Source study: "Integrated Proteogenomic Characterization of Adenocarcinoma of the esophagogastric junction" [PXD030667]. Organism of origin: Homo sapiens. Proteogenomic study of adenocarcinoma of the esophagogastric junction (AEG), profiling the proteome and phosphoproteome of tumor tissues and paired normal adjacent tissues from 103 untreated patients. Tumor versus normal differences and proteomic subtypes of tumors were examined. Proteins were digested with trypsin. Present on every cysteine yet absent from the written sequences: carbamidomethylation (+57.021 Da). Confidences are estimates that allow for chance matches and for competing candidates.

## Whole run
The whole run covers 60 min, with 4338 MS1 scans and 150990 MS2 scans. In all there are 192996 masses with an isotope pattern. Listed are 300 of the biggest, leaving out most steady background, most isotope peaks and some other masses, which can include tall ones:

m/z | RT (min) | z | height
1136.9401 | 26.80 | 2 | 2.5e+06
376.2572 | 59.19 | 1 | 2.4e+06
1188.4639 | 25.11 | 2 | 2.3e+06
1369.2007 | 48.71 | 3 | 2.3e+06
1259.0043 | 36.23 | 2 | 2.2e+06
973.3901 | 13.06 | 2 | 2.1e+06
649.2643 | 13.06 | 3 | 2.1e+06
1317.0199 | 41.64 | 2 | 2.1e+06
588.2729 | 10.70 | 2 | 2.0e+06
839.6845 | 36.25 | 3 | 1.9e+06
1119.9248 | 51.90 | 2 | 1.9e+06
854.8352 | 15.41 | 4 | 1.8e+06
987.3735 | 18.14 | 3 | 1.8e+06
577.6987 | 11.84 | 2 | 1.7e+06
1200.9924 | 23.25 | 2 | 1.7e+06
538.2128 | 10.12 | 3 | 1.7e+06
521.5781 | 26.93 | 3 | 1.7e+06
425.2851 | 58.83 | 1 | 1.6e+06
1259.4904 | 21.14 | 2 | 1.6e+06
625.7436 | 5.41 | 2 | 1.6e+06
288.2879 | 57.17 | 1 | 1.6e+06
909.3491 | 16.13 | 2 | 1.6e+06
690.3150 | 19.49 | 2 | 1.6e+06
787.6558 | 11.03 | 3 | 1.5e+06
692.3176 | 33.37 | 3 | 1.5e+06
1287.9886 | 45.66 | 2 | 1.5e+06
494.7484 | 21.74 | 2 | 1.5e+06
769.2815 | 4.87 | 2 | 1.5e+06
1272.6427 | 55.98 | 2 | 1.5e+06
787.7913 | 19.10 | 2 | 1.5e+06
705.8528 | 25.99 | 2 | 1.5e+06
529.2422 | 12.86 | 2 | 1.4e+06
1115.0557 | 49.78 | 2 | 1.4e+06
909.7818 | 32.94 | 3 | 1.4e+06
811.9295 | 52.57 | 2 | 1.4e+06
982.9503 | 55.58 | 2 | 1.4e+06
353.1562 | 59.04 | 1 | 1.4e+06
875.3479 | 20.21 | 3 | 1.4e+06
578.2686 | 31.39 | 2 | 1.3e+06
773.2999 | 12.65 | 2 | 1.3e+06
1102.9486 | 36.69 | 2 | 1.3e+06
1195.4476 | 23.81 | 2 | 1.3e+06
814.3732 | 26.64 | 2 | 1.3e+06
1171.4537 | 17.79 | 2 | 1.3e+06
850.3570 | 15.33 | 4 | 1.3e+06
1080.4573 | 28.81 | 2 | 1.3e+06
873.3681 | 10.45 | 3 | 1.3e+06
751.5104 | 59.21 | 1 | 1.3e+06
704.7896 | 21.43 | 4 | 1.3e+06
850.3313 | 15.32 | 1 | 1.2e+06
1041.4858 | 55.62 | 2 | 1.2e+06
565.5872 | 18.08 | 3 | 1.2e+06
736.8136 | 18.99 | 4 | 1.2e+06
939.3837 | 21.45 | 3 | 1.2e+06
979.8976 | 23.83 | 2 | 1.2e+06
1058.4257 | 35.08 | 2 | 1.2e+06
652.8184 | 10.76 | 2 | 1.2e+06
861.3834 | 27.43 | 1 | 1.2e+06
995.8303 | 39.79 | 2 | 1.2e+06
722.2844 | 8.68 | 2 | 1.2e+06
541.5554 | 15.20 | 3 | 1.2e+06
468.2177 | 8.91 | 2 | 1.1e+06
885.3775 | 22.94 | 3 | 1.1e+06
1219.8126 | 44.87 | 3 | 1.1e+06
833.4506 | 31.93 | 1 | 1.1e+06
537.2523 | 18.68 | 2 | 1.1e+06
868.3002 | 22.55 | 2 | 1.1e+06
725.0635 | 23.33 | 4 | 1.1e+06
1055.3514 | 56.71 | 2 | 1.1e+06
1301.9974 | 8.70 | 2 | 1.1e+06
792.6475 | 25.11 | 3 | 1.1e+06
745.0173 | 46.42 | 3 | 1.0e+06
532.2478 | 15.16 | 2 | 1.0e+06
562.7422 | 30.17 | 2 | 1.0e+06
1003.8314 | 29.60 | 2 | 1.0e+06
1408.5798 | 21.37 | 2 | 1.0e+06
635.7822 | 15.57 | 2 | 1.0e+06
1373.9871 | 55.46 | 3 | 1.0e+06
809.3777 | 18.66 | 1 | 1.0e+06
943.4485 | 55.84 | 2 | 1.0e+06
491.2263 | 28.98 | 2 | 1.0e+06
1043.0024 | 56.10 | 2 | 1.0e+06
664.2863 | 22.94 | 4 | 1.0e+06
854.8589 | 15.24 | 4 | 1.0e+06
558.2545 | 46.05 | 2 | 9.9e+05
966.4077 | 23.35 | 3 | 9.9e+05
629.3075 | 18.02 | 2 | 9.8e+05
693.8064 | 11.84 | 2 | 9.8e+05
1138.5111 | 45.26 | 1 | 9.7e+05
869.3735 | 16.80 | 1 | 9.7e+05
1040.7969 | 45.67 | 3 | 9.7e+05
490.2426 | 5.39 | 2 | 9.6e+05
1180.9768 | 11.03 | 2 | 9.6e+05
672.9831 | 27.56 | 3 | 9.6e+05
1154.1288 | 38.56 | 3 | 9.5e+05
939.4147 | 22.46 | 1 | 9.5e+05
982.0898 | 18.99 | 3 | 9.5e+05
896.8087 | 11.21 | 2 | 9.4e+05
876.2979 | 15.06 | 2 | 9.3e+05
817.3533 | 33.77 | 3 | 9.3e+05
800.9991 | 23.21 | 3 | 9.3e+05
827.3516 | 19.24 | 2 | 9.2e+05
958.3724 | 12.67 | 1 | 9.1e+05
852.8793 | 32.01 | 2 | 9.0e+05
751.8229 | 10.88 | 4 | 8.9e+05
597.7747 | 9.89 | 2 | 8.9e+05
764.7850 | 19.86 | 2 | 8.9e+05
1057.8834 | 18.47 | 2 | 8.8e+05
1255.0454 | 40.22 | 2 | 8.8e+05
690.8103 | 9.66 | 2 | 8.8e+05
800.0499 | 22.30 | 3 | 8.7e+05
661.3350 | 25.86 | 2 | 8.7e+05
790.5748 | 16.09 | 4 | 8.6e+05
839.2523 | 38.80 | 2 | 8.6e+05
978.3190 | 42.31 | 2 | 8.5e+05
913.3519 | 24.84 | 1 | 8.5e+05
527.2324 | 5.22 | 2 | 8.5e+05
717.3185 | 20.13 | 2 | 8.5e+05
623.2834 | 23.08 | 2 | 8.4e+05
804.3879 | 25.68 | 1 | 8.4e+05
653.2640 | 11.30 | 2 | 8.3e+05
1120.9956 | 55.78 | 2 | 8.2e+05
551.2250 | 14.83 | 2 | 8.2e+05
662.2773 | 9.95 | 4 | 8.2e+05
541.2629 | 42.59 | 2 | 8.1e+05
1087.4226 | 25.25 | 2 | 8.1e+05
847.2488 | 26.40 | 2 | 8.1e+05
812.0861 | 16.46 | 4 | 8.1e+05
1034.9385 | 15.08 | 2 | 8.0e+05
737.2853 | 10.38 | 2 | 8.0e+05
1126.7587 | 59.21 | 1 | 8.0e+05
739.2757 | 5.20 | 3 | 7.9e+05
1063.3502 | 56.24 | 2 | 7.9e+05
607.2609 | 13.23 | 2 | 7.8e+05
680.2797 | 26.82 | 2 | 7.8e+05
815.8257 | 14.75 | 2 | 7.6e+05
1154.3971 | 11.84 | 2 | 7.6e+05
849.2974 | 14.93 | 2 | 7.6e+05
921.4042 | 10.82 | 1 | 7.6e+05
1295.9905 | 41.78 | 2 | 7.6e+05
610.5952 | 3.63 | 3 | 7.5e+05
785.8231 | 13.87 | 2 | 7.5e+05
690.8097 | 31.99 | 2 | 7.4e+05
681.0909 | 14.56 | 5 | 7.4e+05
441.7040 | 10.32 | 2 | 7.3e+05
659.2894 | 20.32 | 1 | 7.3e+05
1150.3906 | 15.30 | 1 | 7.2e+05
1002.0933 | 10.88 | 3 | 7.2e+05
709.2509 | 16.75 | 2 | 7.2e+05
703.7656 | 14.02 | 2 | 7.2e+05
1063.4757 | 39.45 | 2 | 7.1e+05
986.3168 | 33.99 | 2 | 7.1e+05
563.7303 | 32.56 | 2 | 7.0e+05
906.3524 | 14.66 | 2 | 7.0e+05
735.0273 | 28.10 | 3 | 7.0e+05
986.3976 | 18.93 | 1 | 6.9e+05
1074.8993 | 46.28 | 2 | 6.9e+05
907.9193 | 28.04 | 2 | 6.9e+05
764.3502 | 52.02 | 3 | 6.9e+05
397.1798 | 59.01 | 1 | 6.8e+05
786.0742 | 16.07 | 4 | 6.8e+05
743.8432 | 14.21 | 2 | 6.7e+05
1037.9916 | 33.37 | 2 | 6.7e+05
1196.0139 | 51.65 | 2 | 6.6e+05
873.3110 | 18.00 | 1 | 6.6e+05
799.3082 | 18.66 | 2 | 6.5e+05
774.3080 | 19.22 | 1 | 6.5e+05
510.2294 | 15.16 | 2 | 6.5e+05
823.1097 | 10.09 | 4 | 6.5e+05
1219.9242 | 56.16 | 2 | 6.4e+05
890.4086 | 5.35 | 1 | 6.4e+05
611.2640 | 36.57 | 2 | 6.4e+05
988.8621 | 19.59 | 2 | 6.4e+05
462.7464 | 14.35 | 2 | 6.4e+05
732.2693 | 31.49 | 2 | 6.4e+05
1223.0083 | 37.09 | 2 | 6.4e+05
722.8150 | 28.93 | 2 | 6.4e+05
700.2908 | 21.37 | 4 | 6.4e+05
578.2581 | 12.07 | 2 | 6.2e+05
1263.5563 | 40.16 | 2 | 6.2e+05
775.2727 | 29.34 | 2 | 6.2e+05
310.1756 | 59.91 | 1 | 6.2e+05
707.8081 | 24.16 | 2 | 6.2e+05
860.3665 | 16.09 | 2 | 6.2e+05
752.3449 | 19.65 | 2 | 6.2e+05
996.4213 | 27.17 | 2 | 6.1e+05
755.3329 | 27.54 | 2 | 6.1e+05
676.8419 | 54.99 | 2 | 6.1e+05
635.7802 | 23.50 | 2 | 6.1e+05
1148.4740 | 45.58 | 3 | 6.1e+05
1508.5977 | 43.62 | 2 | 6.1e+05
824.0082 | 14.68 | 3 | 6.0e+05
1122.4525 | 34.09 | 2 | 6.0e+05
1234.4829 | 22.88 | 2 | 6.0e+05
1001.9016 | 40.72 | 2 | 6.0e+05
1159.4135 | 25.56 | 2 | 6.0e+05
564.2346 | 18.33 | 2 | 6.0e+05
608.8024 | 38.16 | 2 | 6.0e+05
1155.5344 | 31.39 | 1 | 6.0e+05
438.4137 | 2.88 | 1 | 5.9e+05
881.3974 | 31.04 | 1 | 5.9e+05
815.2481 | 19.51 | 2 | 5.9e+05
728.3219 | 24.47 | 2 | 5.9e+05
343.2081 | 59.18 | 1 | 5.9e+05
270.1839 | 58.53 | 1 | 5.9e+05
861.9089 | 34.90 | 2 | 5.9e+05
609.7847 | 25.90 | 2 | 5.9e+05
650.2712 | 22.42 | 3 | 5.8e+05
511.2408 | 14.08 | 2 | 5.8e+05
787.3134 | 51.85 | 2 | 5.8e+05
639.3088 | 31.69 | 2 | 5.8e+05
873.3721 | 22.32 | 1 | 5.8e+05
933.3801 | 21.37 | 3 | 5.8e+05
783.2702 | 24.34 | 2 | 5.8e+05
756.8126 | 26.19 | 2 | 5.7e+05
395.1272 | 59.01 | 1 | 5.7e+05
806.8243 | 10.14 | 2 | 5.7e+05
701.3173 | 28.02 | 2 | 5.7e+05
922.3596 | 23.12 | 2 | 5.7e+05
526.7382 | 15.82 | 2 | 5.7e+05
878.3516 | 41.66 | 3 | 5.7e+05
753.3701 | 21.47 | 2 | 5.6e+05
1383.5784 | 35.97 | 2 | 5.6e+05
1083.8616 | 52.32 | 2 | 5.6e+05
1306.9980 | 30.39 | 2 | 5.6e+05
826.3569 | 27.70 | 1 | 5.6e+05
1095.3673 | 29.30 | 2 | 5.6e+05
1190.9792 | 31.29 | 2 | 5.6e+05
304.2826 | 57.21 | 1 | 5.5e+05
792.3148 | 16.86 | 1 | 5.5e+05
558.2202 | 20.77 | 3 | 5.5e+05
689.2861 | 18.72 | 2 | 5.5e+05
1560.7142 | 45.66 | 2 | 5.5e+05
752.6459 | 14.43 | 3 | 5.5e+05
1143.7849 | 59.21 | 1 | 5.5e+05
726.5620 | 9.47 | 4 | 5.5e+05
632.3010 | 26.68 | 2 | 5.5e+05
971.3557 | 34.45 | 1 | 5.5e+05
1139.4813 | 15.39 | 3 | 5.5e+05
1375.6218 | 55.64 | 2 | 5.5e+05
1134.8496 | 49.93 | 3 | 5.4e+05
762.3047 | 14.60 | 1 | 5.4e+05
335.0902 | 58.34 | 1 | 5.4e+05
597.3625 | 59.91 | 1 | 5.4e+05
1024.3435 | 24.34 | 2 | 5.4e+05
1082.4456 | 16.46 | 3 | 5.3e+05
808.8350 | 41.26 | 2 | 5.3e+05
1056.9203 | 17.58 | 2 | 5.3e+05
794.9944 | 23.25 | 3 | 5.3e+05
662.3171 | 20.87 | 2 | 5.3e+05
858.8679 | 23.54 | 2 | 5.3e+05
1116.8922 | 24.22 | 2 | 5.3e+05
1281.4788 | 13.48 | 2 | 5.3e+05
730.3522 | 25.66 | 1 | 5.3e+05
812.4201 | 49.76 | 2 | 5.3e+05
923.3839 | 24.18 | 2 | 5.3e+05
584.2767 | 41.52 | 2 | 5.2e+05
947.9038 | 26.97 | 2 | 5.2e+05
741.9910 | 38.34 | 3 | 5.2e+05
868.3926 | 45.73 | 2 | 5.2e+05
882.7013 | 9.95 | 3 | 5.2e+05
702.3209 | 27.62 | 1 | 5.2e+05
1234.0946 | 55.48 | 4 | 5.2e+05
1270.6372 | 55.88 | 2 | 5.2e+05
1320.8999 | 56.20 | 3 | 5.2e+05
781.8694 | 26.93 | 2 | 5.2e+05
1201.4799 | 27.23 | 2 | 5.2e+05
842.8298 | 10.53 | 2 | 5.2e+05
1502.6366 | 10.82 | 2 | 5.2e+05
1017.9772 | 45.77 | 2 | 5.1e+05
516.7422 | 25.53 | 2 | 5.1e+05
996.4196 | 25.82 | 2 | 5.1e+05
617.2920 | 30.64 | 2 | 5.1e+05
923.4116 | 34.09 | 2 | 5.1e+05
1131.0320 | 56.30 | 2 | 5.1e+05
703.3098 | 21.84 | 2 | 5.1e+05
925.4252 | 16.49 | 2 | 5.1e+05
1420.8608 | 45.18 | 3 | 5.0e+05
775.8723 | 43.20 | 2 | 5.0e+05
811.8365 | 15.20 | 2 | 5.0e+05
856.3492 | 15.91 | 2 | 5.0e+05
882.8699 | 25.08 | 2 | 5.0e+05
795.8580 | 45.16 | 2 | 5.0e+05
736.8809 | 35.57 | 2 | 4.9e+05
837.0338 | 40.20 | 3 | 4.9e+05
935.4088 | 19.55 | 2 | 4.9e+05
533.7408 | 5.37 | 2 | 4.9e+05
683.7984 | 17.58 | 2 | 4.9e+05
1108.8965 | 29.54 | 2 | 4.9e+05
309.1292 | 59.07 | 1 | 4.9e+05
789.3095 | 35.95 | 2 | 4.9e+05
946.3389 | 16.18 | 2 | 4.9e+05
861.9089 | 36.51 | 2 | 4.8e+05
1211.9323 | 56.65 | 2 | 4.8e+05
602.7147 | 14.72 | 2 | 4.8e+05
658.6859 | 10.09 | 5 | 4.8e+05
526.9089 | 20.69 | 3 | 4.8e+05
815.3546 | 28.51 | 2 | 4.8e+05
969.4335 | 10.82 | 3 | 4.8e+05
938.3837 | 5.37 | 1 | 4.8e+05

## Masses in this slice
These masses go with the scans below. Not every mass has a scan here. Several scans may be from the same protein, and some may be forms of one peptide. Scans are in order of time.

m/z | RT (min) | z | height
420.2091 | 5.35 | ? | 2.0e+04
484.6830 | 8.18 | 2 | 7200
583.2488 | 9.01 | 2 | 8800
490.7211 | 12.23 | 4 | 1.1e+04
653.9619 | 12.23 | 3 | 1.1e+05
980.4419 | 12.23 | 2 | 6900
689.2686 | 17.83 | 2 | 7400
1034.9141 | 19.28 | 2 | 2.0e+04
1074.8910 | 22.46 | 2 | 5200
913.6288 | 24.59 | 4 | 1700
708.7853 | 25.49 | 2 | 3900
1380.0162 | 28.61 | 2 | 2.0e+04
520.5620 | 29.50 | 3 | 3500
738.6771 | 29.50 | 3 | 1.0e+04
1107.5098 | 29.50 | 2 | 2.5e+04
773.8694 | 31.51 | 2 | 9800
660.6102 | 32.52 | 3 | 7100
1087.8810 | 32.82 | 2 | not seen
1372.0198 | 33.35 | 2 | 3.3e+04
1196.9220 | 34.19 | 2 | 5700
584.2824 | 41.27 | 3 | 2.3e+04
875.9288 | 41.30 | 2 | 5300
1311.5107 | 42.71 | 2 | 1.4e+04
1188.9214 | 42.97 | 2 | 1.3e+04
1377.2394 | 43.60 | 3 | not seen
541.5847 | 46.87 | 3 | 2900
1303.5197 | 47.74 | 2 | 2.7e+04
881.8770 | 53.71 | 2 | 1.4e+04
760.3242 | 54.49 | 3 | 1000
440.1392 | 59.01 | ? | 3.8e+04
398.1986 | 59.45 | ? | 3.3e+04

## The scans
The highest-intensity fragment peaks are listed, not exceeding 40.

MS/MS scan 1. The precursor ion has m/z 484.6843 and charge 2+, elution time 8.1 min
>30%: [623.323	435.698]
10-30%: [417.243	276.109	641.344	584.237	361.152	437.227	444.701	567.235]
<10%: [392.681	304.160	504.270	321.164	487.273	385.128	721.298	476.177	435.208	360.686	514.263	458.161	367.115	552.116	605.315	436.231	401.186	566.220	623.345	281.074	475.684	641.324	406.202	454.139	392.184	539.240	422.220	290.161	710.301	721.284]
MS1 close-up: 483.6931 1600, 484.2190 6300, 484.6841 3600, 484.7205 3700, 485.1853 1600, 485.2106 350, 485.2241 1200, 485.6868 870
Peak identities: y2 304.160; y3 417.243; y4 584.237; y5 721.298; y5++ 361.152; b3 385.128; b4 552.116; y4-H2O 566.220; y5-H3PO4 623.323; y6-H3PO4++ 392.184; b3-H2O 367.115; b4-H3PO4 454.139; b5-H3PO4 567.235; precursor-H3PO4++ 435.698; precursor-H2O++ 475.684; precursor-NH3++ 476.177
Call: SCHS(ph)LER - probable, 90%; or S(ph)CHSLER - outside chance, 10%
Same sequence; the site is what is uncertain.
Source protein: F-box/LRR-repeat protein 20 (FBXL20, Q96IG2)

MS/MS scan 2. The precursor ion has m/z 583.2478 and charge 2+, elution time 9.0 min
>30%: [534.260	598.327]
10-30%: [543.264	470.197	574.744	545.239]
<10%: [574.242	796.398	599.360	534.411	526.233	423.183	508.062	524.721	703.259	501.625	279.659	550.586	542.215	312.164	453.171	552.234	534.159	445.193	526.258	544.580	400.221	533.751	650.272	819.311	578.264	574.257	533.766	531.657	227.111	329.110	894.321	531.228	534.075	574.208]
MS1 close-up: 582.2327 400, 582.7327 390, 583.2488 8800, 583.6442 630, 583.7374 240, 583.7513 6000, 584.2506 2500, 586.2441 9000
Peak identities: y6 598.327; b8 894.321; y3-NH3 312.164; y8-H3PO4 796.398; b4-H3PO4 470.197; b7-H2O 819.311; precursor-H3PO4++ 534.260; precursor-H2O++ 574.242; precursor-NH3++ 574.744
Call: RDES(ph)PTAGPR - probable, 90%
Source protein: Nuclear factor of activated T-cells, cytoplasmic 1 (NFATC1, O95644)

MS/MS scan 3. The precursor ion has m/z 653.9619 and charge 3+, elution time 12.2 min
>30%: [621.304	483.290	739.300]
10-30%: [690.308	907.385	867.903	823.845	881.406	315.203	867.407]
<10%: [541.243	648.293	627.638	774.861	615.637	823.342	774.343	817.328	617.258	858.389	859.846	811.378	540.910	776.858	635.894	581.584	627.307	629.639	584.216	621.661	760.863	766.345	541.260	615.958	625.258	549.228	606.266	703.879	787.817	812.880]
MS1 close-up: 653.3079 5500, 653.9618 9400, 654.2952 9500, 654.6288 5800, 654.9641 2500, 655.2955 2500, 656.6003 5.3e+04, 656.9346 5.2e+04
Peak identities: y3 315.203; y5 483.290; y12++ 690.308; y15++ 859.846; b10++ 617.258; b12++ 739.300; b13++ 787.817; b14++ 823.342; b16++ 907.385; y10-H3PO4++ 541.260; y16-H3PO4++ 867.407; b14-H3PO4++ 774.343; b16-H3PO4++ 858.389; precursor-H3PO4+++ 621.304; precursor-NH3+++ 648.293; b14++ 13C 823.845; y16-H3PO4++ 13C 867.903
Call: KLSHDAES(ph)EREDPAPAK - probable, 85%; or KLS(ph)HDAESEREDPAPAK - outside chance, 15%
Same sequence; the site is what is uncertain.
Source protein: Ras-responsive element-binding protein 1 (RREB1, Q92766)

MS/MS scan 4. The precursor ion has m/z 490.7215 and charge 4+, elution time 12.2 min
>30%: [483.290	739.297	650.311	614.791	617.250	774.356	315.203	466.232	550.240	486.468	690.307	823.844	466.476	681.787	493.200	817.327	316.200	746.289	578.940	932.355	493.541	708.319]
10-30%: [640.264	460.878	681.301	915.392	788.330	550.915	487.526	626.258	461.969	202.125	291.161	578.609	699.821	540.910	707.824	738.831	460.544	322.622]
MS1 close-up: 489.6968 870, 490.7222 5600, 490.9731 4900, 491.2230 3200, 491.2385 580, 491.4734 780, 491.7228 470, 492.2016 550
The same neutral mass as scan 3, in a different charge state and at about the same time. A modification may sit on another residue here, which would move the fragments between the two sites. Shared peaks include that scan's b12++, y3 and y5.
Peak identities: y3 315.203; y5 483.290; y11++ 614.791; y12++ 650.311; y13++ 707.824; b11++ 681.787; b12++ 739.297; b12+++ 493.200; b5-NH3++ 322.622; b12-H3PO4++ 690.307; b13-H3PO4++ 738.831; b14-H3PO4++ 774.356; precursor-H3PO4++++ 466.232; precursor-NH3++++ 486.468; y13++ 13C 708.319
Call: KLS(ph)HDAESEREDPAPAK - probable, 90%
Source protein: Ras-responsive element-binding protein 1 (RREB1, Q92766)

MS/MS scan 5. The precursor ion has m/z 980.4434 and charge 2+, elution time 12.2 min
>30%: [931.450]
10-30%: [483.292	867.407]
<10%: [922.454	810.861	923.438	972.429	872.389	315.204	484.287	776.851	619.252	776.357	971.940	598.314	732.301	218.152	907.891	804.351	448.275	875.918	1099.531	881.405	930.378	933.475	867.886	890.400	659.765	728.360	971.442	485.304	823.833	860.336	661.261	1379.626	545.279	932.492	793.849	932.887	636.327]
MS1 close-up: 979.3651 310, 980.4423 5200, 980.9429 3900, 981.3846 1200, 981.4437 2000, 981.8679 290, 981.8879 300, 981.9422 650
Peak identities: y2 218.152; y3 315.204; y5 483.292; y6 598.314; y10 1099.531; y14++ 776.357; b5 661.261; b6 732.301; y15-H3PO4++ 810.861; y16-H3PO4++ 867.407; y16-NH3++ 907.891; b4-H3PO4 448.275; b8-H2O 930.378; b12-H3PO4 1379.626; precursor-H3PO4++ 931.450; precursor-H2O++ 971.442; precursor-NH3++ 971.940
Call: KLS(ph)HDAESEREDPAPAK - secure, 99%
Source protein: Ras-responsive element-binding protein 1 (RREB1, Q92766)

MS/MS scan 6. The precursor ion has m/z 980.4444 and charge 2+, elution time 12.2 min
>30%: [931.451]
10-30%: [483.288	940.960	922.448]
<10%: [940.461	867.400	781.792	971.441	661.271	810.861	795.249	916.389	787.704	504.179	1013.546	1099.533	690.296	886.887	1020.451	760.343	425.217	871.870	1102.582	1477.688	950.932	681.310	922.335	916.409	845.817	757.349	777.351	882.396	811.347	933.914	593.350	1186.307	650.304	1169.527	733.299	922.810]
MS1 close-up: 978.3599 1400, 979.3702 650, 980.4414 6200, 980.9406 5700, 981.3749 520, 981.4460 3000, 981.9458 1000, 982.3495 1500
The same precursor as scan 5 and at about the same time. Shared peaks include that scan's b5, y5 and y10.
Peak identities: y5 483.288; y10 1099.533; y12++ 650.304; y16++ 916.389; b5 661.271; b15++ 871.870; y15-H3PO4++ 810.861; y16-H3PO4++ 867.400; precursor-H3PO4++ 931.451; precursor-H2O++ 971.441
Call: KLS(ph)HDAESEREDPAPAK - probable, 90%
Source protein: Ras-responsive element-binding protein 1 (RREB1, Q92766)

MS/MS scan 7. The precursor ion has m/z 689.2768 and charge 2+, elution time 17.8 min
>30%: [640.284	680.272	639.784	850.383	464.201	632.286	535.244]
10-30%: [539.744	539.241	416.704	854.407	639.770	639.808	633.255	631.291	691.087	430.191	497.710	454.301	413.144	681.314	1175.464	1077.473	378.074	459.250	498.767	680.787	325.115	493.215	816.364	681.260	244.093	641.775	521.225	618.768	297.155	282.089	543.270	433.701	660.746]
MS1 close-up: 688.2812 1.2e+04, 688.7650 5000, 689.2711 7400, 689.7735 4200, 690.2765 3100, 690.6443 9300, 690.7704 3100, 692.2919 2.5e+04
Peak identities: y4 464.201; y5 535.244; y8 850.383; y11 1175.464; y11-H3PO4 1077.473; y11-H3PO4++ 539.241; b5-H3PO4 430.191; b9-H3PO4 816.364; precursor-H3PO4++ 640.284; precursor-H2O++ 680.272; y11-H3PO4++ 13C 539.744
Call: TTGS(ph)TDSLASDSR - uncertain, 50%; or TTGST(ph)DSLASDSR - outside chance, 20%; or something unlisted - outside chance, 30%
Same sequence; the site is what is uncertain.
Source protein: Inactive tyrosine-protein kinase PRAG1 (PRAG1, Q86YV5), if the peptide is right

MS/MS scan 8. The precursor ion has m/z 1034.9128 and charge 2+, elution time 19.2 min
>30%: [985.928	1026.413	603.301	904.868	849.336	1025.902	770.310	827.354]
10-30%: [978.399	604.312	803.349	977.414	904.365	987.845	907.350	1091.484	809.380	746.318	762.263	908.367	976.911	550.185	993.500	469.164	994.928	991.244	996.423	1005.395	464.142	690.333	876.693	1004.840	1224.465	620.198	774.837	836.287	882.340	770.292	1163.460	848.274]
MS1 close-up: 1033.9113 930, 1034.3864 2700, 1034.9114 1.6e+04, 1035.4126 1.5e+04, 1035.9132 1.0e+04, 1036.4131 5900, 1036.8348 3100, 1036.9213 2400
Peak identities: y6 603.301; y7 770.310; y8 907.350; y9 978.399; y10 1091.484; y14++ 746.318; y15++ 774.837; y16++ 803.349; y18++ 904.365; b4 464.142; b8 762.263; y8-H3PO4 809.380; y10-H3PO4 993.500; precursor-H3PO4++ 985.928; precursor-H2O++ 1025.902; precursor-NH3++ 1026.413
Call: TCSDGGPSSELAHS(ph)PTNSGK - probable, 95%
Source protein: Inactive tyrosine-protein kinase PRAG1 (PRAG1, Q86YV5)

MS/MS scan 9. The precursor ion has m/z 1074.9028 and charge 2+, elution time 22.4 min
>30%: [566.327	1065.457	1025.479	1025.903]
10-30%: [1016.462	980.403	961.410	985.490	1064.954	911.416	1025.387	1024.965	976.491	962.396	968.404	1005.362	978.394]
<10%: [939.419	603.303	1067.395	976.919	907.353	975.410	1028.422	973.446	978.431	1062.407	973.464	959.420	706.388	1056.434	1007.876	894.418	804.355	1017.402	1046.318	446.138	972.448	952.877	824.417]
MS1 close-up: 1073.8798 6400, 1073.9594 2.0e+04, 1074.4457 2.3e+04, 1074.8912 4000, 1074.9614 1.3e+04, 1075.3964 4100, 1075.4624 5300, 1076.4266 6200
Peak identities: y6 603.303; y8 907.353; y9 978.394; b4-H3PO4 446.138; b19-H3PO4++ 952.877; precursor-H3PO4++ 1025.903
Call: T(ph)CSDGGPSSELAHS(ph)PTNSGK - outside chance, 30%; or TCS(ph)DGGPSSELAHS(ph)PTNSGK - outside chance, 20%; or TCSDGGPSS(ph)ELAHS(ph)PTNSGK - outside chance, 15%; or TCSDGGPS(ph)SELAHS(ph)PTNSGK - outside chance, 15%; or something unlisted - outside chance, 20%
Same sequence; the site is what is uncertain.
Source protein: Inactive tyrosine-protein kinase PRAG1 (PRAG1, Q86YV5)

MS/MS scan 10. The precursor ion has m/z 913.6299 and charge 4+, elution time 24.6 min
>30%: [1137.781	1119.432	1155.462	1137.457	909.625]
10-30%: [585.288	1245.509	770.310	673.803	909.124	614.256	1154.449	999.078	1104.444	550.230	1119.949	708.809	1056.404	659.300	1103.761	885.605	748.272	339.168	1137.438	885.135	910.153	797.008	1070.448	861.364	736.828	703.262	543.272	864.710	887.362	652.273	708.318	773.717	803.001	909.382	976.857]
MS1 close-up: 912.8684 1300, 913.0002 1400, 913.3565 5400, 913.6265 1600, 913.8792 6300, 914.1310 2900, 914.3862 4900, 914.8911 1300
Peak identities: -
Call: no reliable match

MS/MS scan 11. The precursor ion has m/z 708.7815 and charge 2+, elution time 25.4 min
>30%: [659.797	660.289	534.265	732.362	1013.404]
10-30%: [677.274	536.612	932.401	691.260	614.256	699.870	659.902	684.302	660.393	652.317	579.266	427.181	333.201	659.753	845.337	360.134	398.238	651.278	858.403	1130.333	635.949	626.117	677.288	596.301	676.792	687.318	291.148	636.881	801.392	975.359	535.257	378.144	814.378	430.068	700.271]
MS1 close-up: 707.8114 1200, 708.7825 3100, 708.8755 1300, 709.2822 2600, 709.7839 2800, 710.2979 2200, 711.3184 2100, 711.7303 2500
Peak identities: y4 534.265; y6 732.362; y9 1013.404; y7-H3PO4 801.392; y8-H3PO4 858.403; precursor-H3PO4++ 659.797; precursor-NH3++ 700.271
Call: M(ox)QQGGS(ph)PTPFDR - probable, 90%
Source protein: ATP-dependent 6-phosphofructokinase, muscle type (PFKM, P08237)

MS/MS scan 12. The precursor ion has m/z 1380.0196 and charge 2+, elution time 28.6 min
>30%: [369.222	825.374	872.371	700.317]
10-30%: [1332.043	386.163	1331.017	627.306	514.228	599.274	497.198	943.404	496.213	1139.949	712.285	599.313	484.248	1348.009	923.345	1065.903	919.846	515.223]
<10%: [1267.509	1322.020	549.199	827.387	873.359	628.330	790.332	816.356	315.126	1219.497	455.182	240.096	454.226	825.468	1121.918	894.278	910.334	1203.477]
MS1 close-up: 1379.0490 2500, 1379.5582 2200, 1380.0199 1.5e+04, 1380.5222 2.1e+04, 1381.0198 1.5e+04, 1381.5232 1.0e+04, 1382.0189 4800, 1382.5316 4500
Peak identities: y3 369.222; y4 484.248; y5 599.274; y6 700.317; y8 872.371; y9 943.404; b4 386.163; b6 627.306; b8 923.345; y16-NH3++ 910.334; b3-H2O 240.096; b5-H2O 496.213; b5-NH3 497.198; b8-H3PO4 825.374; a6 599.313; precursor-H3PO4++ 1331.017; precursor-CH4SO++ 1348.009; int. GEQ 315.126
Call: AGEQQLS(ph)EPEDM(ox)EM(ox)EAGDTDDPPR - probable, 90%
Source protein: Ubiquitin carboxyl-terminal hydrolase 7 (USP7, Q93009)

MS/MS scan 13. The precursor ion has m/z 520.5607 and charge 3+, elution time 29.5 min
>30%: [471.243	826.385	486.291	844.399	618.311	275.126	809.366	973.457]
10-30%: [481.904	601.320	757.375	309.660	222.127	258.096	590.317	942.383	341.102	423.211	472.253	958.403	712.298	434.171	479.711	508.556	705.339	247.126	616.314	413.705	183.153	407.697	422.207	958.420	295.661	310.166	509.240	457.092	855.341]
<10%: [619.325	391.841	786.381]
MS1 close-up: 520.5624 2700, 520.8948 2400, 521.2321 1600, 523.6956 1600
Peak identities: y4 486.291; y5 601.320; y7 855.341; y8 942.383; b2 275.126; b4 471.243; b5 618.311; b5++ 309.660; b6 705.339; y7-H3PO4 757.375; y8-H3PO4 844.399; a2 247.126; a5 590.317; int. SSS(ph)D 457.092
Call: HHPVFSSS(ph)DPLEK - favoured, 75%; or HHPVFSS(ph)SDPLEK - outside chance, 20%
Same sequence; the site is what is uncertain.
Source protein: Inactive tyrosine-protein kinase PRAG1 (PRAG1, Q86YV5)

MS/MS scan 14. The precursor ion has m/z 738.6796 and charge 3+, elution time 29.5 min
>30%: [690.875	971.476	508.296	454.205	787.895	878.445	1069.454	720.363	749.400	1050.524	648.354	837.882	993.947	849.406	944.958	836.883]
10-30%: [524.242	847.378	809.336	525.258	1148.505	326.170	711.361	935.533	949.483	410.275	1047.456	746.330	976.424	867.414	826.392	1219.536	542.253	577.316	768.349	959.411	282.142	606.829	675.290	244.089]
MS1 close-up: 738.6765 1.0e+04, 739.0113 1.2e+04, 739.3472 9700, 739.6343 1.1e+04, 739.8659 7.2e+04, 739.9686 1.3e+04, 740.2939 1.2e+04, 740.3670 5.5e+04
Peak identities: y4 508.296; y5 675.290; y6 746.330; y7 847.378; y8 976.424; y9 1047.456; y10 1148.505; y11 1219.536; y15++ 836.883; y19++ 993.947; b6 542.253; b9 867.414; y5-H3PO4 577.316; y6-H3PO4 648.354; y7-H3PO4 749.400; y8-H3PO4 878.445; y9-H3PO4 949.483; y10-H3PO4 1050.524; y15-H3PO4++ 787.895; y19-H3PO4++ 944.958; b3-NH3 282.142; b8-H2O 720.363; b9-H2O 849.406; b20-H3PO4++ 971.476; int. AGD 244.089; int. PVE 326.170
Call: QVAGDAPVEQATAETAS(ph)PVHR - secure, 99%
Source protein: Ras-responsive element-binding protein 1 (RREB1, Q92766)

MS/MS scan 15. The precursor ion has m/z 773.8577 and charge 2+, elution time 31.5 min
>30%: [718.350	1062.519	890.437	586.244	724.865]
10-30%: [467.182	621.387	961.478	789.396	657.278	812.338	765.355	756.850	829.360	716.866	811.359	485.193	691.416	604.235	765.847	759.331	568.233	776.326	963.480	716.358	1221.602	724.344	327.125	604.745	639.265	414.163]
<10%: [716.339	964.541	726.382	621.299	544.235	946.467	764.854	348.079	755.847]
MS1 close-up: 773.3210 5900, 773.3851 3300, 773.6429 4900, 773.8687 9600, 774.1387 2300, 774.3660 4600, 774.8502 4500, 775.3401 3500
Peak identities: y5 621.299; y6 718.350; y7 789.396; y8 890.437; y9 961.478; y10 1062.519; y14++ 716.339; b3 327.125; b4 414.163; b5 485.193; b6 586.244; b7 657.278; b9 829.360; y7-H3PO4 691.416; y10-H3PO4 964.541; b5-H2O 467.182; b6-H2O 568.233; b7-H2O 639.265; b9-H2O 811.359; b9-NH3 812.338; precursor-H3PO4++ 724.865; precursor-H2O++ 764.854; precursor-NH3++ 765.355
Call: DPNSATATAPPS(ph)PLK - secure, 99%
Source protein: Ras-responsive element-binding protein 1 (RREB1, Q92766)

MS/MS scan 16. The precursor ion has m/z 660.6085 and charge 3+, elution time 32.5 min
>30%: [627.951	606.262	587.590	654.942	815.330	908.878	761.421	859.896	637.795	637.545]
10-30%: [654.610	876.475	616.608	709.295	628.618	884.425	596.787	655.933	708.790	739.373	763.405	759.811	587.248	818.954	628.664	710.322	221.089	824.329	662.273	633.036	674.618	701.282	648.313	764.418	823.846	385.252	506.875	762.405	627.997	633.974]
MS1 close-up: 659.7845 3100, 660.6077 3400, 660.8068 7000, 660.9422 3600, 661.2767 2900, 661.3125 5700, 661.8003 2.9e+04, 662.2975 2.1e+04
Peak identities: y3 385.252; y11++ 708.790; y14+++ 587.248; y15++ 908.878; b2 221.089; y12-H3PO4++ 710.322; y15-H3PO4++ 859.896; precursor-H3PO4+++ 627.951; precursor-H2O+++ 654.610; precursor-NH3+++ 654.942; y11++ 13C 709.295
Call: YGLETHMETHS(ph)DNPLR - uncertain, 55%; or YGLETHMET(ph)HSDNPLR - outside chance, 35%
Same sequence; the site is what is uncertain.
Source protein: Ras-responsive element-binding protein 1 (RREB1, Q92766)

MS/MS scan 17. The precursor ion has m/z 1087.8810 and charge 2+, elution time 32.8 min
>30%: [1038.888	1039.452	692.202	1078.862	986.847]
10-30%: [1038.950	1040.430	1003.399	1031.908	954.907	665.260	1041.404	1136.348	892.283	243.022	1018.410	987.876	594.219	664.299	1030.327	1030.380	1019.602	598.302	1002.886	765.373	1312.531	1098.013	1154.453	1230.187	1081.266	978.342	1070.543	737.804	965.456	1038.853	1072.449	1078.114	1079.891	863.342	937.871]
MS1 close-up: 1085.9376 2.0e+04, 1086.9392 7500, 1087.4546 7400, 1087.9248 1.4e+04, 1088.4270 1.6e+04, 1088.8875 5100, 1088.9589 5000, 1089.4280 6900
Peak identities: y5 664.299; y9 1154.453; y16++ 986.847; b6 692.202; b8 892.283; b10 1136.348; y16-H3PO4++ 937.871; y16-NH3++ 978.342; b6-H3PO4 594.219; b7-H3PO4 665.260; precursor-H3PO4++ 1038.888; precursor-H2O++ 1078.862
Call: SDGHNT(ph)AEEDMEDDTSWR - uncertain, 45%; or S(ph)DGHNTAEEDMEDDTSWR - outside chance, 20%; or something unlisted - outside chance, 35%
Same sequence; the site is what is uncertain.
Source protein: Ubiquitin carboxyl-terminal hydrolase 7 (USP7, Q93009), if the peptide is right

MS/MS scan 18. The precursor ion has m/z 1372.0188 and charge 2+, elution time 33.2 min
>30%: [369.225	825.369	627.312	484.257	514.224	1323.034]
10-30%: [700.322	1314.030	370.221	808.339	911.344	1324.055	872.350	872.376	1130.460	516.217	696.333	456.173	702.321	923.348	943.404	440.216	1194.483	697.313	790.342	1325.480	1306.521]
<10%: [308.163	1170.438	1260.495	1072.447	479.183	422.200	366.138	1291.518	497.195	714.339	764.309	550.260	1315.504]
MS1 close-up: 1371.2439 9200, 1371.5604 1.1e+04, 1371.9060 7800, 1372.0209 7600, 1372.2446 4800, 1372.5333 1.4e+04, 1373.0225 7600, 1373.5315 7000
Relative to scan 12, the neutral mass is about 16.00 Da lighter. Shared peaks include scan 12's b6, b8, y3, y4, y6, y8 and y9.
Peak identities: y3 369.225; y4 484.257; y6 700.322; y8 872.376; y9 943.404; y10 1072.447; b5 514.224; b6 627.312; b8 923.348; y12-NH3 1315.504; y20-H3PO4++ 1130.460; y20-H2O++ 1170.438; y21-H3PO4++ 1194.483; b5-NH3 497.195; b7-H3PO4 696.333; b8-H3PO4 825.369; precursor-H3PO4++ 1323.034
Call: AGEQQLS(ph)EPEDM(ox)EMEAGDTDDPPR - uncertain, 60%; or AGEQQLS(ph)EPEDMEM(ox)EAGDTDDPPR - uncertain, 40%
Same sequence; the site is what is uncertain.
Source protein: Ubiquitin carboxyl-terminal hydrolase 7 (USP7, Q93009)

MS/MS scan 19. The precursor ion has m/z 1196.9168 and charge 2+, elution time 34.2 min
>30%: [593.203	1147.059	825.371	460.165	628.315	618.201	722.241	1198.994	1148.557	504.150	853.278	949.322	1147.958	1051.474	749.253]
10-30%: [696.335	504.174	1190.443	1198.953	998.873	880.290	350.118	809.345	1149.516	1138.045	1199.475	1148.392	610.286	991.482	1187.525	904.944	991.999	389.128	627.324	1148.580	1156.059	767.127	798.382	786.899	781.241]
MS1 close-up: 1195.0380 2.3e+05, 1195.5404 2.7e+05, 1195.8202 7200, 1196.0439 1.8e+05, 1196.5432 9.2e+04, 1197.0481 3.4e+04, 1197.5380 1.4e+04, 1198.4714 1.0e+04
Peak identities: y3 350.118; y6 593.203; y7 722.241; y8 853.278; y5-H2O 504.150; b6-NH3 610.286; b7-H3PO4 696.335; b8-H3PO4 825.371; b10-H3PO4 1051.474; int. GDTD 389.128; int. PEDM(ox)EM 749.253
Call: AGEQQLS(ph)EPEDM(ox)EMEAGDTDD - probable, 90%
Source protein: Ubiquitin carboxyl-terminal hydrolase 7 (USP7, Q93009)

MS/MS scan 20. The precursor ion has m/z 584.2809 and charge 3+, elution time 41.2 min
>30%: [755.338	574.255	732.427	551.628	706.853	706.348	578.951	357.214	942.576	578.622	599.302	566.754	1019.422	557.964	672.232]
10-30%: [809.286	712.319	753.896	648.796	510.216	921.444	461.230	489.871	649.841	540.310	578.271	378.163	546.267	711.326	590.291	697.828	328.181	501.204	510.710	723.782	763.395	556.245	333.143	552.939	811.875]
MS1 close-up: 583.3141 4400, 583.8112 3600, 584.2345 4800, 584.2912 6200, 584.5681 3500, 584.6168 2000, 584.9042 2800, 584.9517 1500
Peak identities: y5 672.232; y6 809.286; y8 1019.422; y8++ 510.216; y9++ 566.754; y11++ 697.828; y12++ 755.338; y13++ 811.875; b3 357.214; b6 732.427; b8 942.576; b9++ 540.310; y5-H3PO4 574.255; y6-H3PO4 711.326; y8-H3PO4 921.444; y8-H3PO4++ 461.230; y8-H2O++ 501.204; y10-H3PO4++ 599.302; y12-H3PO4++ 706.348; precursor-H3PO4+++ 551.628; precursor-H2O+++ 578.271; precursor-NH3+++ 578.622; int. DVY 378.163; precursor-NH3+++ 13C 578.951; y12-H3PO4++ 13C 706.853
Call: KIDVYLPLHSS(ph)QDR - uncertain, 50%; or KIDVYLPLHS(ph)SQDR - uncertain, 45%
Same sequence; the site is what is uncertain.
Source protein: Target of rapamycin complex 2 subunit MAPKAP1 (MAPKAP1, Q9BPZ7)

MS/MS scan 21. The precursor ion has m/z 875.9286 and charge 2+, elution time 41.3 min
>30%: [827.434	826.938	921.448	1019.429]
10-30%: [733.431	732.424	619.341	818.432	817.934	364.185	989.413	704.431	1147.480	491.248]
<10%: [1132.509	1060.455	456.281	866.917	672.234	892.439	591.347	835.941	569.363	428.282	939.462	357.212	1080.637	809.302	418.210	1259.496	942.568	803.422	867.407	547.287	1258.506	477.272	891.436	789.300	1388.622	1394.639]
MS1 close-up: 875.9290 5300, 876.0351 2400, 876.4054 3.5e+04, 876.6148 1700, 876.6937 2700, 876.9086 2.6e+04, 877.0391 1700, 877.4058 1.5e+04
Peak identities: y3 418.210; y5 672.234; y6 809.302; y8 1019.429; y9 1132.509; y11 1394.639; b3 357.212; b4 456.281; b5 619.341; b6 732.424; b8 942.568; y8-H3PO4 921.448; a4 428.282; a5 591.347; a6 704.431; precursor-H3PO4++ 826.938; precursor-H2O++ 866.917; precursor-NH3++ 867.407; int. IDVY 491.248; precursor-H3PO4++ 13C 827.434
Call: KIDVYLPLHSS(ph)QDR - uncertain, 50%; or KIDVYLPLHS(ph)SQDR - uncertain, 50%
Same sequence; the site is what is uncertain.
Source protein: Target of rapamycin complex 2 subunit MAPKAP1 (MAPKAP1, Q9BPZ7)

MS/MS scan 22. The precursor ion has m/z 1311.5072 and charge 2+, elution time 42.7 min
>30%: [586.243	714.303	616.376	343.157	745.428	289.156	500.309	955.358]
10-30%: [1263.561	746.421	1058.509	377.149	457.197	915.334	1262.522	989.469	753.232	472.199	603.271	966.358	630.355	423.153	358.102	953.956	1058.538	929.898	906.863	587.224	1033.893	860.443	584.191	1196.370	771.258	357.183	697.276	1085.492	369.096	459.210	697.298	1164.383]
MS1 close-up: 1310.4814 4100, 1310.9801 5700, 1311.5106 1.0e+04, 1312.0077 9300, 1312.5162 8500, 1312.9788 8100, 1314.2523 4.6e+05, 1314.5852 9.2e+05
Peak identities: y5 616.376; y7 860.443; b3 343.157; b4 457.197; b5 586.243; b6 714.303; y9-H3PO4 1058.509; b6-NH3 697.276; precursor-H3PO4++ 1262.522; int. DETL 459.210; int. LDNE 472.199; int. PDYDM(ox)D 753.232
Call: NLDNEQPDYDM(ox)DS(ph)EDETLLNR - probable, 90%
Source protein: Enhancer of polycomb homolog 2 (EPC2, Q52LR7)

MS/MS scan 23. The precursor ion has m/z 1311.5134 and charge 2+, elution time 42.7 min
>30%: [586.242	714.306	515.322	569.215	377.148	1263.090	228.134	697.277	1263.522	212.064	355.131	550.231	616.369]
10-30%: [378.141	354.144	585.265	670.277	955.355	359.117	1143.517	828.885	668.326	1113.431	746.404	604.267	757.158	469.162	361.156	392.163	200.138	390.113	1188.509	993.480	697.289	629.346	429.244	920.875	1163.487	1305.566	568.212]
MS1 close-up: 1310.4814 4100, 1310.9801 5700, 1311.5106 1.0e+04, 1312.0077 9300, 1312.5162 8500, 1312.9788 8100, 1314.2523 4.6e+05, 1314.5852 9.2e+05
Same precursor as scan 22 and at about the same time. Shared peaks include that scan's b5, b6 and y5.
Peak identities: y4 515.322; y5 616.369; b2 228.134; b5 586.242; b6 714.306; b5-NH3 569.215; b6-NH3 697.277; a2 200.138; int. DNE 359.117
Call: NLDNEQPDYDM(ox)DS(ph)EDETLLNR - uncertain, 60%; or something unlisted - uncertain, 40%
Source protein: Enhancer of polycomb homolog 2 (EPC2, Q52LR7), if the peptide is right

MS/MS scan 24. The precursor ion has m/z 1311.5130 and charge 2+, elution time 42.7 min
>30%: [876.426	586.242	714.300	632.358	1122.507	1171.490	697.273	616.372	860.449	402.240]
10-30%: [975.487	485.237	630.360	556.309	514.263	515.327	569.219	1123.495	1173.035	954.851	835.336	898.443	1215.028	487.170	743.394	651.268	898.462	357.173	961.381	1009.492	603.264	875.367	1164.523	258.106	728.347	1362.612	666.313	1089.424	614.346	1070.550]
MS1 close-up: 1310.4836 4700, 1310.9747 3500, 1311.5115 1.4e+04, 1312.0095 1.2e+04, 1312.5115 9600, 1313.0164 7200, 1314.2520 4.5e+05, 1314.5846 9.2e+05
Same precursor as scan 22 and at about the same time. Recurring here: that scan's b5, b6, y5 and y7.
Peak identities: y3 402.240; y4 515.327; y5 616.372; y7 860.449; y15++ 954.851; b5 586.242; b6 714.300; b5-NH3 569.219; b6-NH3 697.273
Call: NLDNEQPDYDM(ox)DS(ph)EDETLLNR - probable, 85%; or NLDNEQPDY(ph)DM(ox)DSEDETLLNR - outside chance, 5%
Same sequence; the site is what is uncertain.
Source protein: Enhancer of polycomb homolog 2 (EPC2, Q52LR7)

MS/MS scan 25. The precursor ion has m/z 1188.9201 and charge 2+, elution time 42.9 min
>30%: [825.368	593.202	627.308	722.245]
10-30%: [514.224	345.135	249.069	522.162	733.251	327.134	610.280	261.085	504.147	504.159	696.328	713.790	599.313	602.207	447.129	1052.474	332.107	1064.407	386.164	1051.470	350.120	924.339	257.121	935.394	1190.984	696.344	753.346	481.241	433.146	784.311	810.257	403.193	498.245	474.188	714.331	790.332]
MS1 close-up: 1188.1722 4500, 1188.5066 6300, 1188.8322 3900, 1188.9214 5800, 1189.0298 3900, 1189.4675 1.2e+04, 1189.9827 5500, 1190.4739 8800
Against scan 19, this peptide measures about 15.99 Da lighter. The peaks in common include that scan's y3, y6 and y7.
Peak identities: y2 249.069; y3 350.120; y5 522.162; y6 593.202; y7 722.245; b4 386.164; b5 514.224; b6 627.308; y3-H2O 332.107; y4-H2O 447.129; y5-H2O 504.159; b6-NH3 610.280; b7-H3PO4 696.328; b8-H3PO4 825.368; b10-H3PO4 1051.470; a6 599.313; int. QQ 257.121; int. PEDME 602.207; int. PEDMEM 733.251; b10-H3PO4 13C 1052.474
Call: AGEQQLS(ph)EPEDMEMEAGDTDD - secure, 99%
Source protein: Ubiquitin carboxyl-terminal hydrolase 7 (USP7, Q93009)

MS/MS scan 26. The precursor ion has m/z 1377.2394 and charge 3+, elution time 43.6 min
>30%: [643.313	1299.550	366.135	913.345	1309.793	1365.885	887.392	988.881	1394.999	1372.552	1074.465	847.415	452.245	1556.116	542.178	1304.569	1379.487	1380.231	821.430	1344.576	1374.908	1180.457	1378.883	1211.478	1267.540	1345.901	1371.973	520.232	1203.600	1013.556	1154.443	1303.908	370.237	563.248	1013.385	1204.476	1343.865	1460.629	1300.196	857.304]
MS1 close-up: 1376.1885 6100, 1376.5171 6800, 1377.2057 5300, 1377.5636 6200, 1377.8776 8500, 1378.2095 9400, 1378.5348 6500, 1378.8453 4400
Peak identities: y16++ 913.345; y22++ 1154.443; b7 821.430; y12-H3PO4 1299.550; y12-H2O 1379.487; precursor-H3PO4+++ 1344.576
Call: FSPFLQTAEDNTQDEVAGAPADHHGPSDEEQGS(ph)PPEDK - uncertain, 50%; or FSPFLQTAEDNTQDEVAGAPADHHGPS(ph)DEEQGSPPEDK - outside chance, 5%; or something unlisted - uncertain, 45%
Same sequence; the site is what is uncertain.
Source protein: Ras-responsive element-binding protein 1 (RREB1, Q92766), if the peptide is right

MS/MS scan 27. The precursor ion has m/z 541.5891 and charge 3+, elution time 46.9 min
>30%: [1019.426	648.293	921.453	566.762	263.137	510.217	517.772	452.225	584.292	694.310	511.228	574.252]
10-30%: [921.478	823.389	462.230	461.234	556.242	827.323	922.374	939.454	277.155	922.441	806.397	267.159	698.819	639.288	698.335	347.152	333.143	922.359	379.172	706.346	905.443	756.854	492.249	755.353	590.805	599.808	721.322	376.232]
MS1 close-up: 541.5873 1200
Peak identities: y7 922.374; y8 1019.426; y8++ 510.217; y9++ 566.762; y10++ 648.293; y5-H3PO4 574.252; y8-H3PO4 921.453; y8-H3PO4++ 461.234; y9-H3PO4++ 517.772; y10-H2O++ 639.288; y12-H3PO4++ 706.346; int. VY 263.137; int. YL 277.155
Call: IDVYLPLHS(ph)SQDR - uncertain, 60%; or IDVYLPLHSS(ph)QDR - outside chance, 35%
Same sequence; the site is what is uncertain.
Source protein: Target of rapamycin complex 2 subunit MAPKAP1 (MAPKAP1, Q9BPZ7)

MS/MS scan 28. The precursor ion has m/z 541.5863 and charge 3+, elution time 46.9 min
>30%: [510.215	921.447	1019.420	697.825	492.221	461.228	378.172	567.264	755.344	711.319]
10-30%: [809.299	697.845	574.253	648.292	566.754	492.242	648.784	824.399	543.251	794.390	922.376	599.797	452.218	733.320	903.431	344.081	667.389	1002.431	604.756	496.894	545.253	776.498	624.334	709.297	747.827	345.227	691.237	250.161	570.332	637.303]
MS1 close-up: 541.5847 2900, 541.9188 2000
Peak identities: y6 809.299; y7 922.376; y8 1019.420; y8++ 510.215; y9++ 566.754; y10++ 648.292; y11++ 697.825; y12++ 755.344; y5-H3PO4 574.253; y6-H3PO4 711.319; y7-H3PO4 824.399; y8-H3PO4 921.447; y8-H3PO4++ 461.228
Call: IDVYLPLHSS(ph)QDR - uncertain, 55%; or IDVYLPLHS(ph)SQDR - uncertain, 40%
Same sequence; the site is what is uncertain.
Source protein: Target of rapamycin complex 2 subunit MAPKAP1 (MAPKAP1, Q9BPZ7)

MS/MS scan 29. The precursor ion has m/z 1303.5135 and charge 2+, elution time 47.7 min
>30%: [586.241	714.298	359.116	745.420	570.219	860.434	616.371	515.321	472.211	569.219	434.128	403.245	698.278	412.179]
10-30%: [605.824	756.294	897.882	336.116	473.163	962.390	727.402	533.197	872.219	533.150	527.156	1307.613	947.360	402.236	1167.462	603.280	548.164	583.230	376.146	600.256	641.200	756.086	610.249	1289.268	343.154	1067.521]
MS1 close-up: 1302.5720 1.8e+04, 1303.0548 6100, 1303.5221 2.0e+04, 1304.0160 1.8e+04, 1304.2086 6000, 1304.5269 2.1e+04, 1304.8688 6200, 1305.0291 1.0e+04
Against scan 22, this peptide measures about 15.99 Da lighter. The peaks in common include that scan's b3, b5, b6, y5 and y7.
Peak identities: y3 402.236; y4 515.321; y5 616.371; y6 745.420; y7 860.434; b3 343.154; b5 586.241; b6 714.298; y6-H2O 727.402; y15-H3PO4++ 897.882; b5-NH3 569.219; int. DNE 359.116; int. PDY 376.146
Call: NLDNEQPDYDMDS(ph)EDETLLNR - probable, 85%; or something unlisted - outside chance, 15%
Source protein: Enhancer of polycomb homolog 2 (EPC2, Q52LR7)

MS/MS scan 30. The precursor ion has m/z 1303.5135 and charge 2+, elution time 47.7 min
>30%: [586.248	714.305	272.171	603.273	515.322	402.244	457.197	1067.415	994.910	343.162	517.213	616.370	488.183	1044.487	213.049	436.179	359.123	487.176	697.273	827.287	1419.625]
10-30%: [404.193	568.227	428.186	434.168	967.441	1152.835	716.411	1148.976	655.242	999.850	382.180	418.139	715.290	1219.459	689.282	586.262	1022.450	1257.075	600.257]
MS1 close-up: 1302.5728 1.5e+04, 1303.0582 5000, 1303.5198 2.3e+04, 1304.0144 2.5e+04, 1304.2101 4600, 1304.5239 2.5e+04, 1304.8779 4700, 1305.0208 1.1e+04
The same precursor as scan 29 and at about the same time. The peaks in common include scan 29's b3, b5, b6, y3, y4 and y5.
Peak identities: y3 402.244; y4 515.322; y5 616.370; b3 343.162; b4 457.197; b5 586.248; b6 714.305; y12-H3PO4 1419.625; b5-H2O 568.227; b6-NH3 697.273; int. DNEQ 487.176
Call: NLDNEQPDYDMDS(ph)EDETLLNR - favoured, 80%; or NLDNEQPDY(ph)DMDSEDETLLNR - outside chance, 10%
Same sequence; the site is what is uncertain.
Source protein: Enhancer of polycomb homolog 2 (EPC2, Q52LR7)

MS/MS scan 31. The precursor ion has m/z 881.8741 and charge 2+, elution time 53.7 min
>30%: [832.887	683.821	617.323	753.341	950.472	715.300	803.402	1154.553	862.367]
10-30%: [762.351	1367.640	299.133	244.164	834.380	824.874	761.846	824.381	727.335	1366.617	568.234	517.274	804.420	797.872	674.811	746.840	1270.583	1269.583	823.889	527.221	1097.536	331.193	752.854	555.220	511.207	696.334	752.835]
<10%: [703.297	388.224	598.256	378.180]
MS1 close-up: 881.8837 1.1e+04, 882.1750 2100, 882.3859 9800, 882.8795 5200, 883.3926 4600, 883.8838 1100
Peak identities: y2 244.164; y3 331.193; y4 388.224; y6 617.323; y7 803.402; y8 950.472; y9 1097.536; y10 1154.553; y11 1269.583; y12 1366.617; y12++ 683.821; y13++ 727.335; y12-H2O++ 674.811; y14-H3PO4++ 761.846; b4-H3PO4 299.133; b6-H3PO4 511.207; b7-H3PO4 568.234; b8-H3PO4 715.300; b9-H3PO4 862.367; precursor-H3PO4++ 832.887; y14-H3PO4++ 13C 762.351; y11 13C 1270.583
Call: AAS(ph)SPDGFFWTQGSPK - uncertain, 55%; or AASS(ph)PDGFFWTQGSPK - uncertain, 45%
Same sequence; the site is what is uncertain.
Source protein: Inactive tyrosine-protein kinase PRAG1 (PRAG1, Q86YV5)

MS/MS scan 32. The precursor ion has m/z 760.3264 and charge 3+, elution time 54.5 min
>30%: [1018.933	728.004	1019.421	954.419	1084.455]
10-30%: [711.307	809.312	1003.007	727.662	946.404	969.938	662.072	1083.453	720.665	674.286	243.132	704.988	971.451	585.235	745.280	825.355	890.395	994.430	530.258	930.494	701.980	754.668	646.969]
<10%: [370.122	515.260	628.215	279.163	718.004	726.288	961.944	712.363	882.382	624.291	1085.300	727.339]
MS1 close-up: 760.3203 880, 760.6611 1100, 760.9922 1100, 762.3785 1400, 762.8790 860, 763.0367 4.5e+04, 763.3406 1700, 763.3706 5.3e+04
Peak identities: y6 809.312; y11++ 711.307; y13++ 825.355; y15++ 954.419; y16++ 1018.933; y17++ 1083.453; b2 243.132; y5-H3PO4 624.291; y16-H3PO4++ 969.938; precursor-H3PO4+++ 727.662; precursor-NH3+++ 754.668
Call: IEEEEEVEQELLSHS(ph)WGR - favoured, 65%; or IEEEEEVEQELLS(ph)HSWGR - outside chance, 25%
Same sequence; the site is what is uncertain.
Source protein: Inactive tyrosine-protein kinase PRAG1 (PRAG1, Q86YV5)

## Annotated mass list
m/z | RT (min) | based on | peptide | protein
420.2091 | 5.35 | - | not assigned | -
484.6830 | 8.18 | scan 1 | SCHS(ph)LER (site uncertain) | FBXL20
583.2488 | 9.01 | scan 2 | RDES(ph)PTAGPR | NFATC1
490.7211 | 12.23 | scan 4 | KLS(ph)HDAESEREDPAPAK | RREB1
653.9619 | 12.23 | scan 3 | KLSHDAES(ph)EREDPAPAK (site uncertain) | RREB1
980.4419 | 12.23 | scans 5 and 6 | KLS(ph)HDAESEREDPAPAK | RREB1
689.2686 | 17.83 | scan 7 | TTGS(ph)TDSLASDSR (only a guess) | PRAG1, if the peptide is right
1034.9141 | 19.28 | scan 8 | TCSDGGPSSELAHS(ph)PTNSGK | PRAG1
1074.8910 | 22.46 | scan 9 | T(ph)CSDGGPSSELAHS(ph)PTNSGK (site uncertain) | PRAG1
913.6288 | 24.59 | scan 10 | not assigned | -
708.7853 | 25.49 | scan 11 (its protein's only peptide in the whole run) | M(ox)QQGGS(ph)PTPFDR | PFKM (rests on one peptide)
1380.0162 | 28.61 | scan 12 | AGEQQLS(ph)EPEDM(ox)EM(ox)EAGDTDDPPR | USP7
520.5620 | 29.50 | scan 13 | HHPVFSSS(ph)DPLEK (site uncertain) | PRAG1
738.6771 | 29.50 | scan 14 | QVAGDAPVEQATAETAS(ph)PVHR | RREB1
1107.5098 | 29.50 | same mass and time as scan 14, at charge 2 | QVAGDAPVEQATAETAS(ph)PVHR | RREB1
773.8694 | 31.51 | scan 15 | DPNSATATAPPS(ph)PLK | RREB1
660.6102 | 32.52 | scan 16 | YGLETHMETHS(ph)DNPLR (site uncertain) | RREB1
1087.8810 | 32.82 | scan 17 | SDGHNT(ph)AEEDMEDDTSWR (only a guess) | USP7, if the peptide is right
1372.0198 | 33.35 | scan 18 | AGEQQLS(ph)EPEDM(ox)EMEAGDTDDPPR (site uncertain) | USP7
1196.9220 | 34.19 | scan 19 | AGEQQLS(ph)EPEDM(ox)EMEAGDTDD | USP7
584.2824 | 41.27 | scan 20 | KIDVYLPLHSS(ph)QDR (site uncertain) | MAPKAP1
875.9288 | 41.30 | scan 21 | KIDVYLPLHSS(ph)QDR (site uncertain) | MAPKAP1
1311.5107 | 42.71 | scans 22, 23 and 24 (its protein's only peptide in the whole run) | NLDNEQPDYDM(ox)DS(ph)EDETLLNR | EPC2 (rests on one peptide)
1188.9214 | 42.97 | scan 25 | AGEQQLS(ph)EPEDMEMEAGDTDD | USP7
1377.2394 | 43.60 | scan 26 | FSPFLQTAEDNTQDEVAGAPADHHGPSDEEQGS(ph)PPEDK (uncertain) | RREB1, if the peptide is right
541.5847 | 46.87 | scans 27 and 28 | IDVYLPLHS(ph)SQDR (site uncertain) | MAPKAP1
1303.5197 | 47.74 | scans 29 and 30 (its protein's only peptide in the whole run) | NLDNEQPDYDMDS(ph)EDETLLNR | EPC2 (rests on one peptide)
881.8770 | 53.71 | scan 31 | AAS(ph)SPDGFFWTQGSPK (site uncertain) | PRAG1
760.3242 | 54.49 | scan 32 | IEEEEEVEQELLSHS(ph)WGR (site uncertain) | PRAG1
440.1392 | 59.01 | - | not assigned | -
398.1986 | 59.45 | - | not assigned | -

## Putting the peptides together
- Scans 3, 4, 5, 6, 14, 15 and 16: 4 peptides of Ras-responsive element-binding protein 1 (RREB1, Q92766). These scans cover residues 150-164, 173-189, 221-236 and 1304-1324 of its 1687 residues. Scan 26 may belong here too.
- Scans 8, 9, 13, 31 and 32: 4 peptides of Inactive tyrosine-protein kinase PRAG1 (PRAG1, Q86YV5). These scans cover residues 639-656, 769-788, 824-839 and 872-884 of its 1406 residues. Scan 7 may belong here too.
- Scans 12, 18, 19 and 25: 2 peptides of Ubiquitin carboxyl-terminal hydrolase 7 (USP7, Q93009). These scans cover residues 12-35 of its 1102 residues. Scan 17 may belong here too.
- Scans 20, 21, 27 and 28: 2 peptides of Target of rapamycin complex 2 subunit MAPKAP1 (MAPKAP1, Q9BPZ7). These scans cover residues 176-189 of its 522 residues.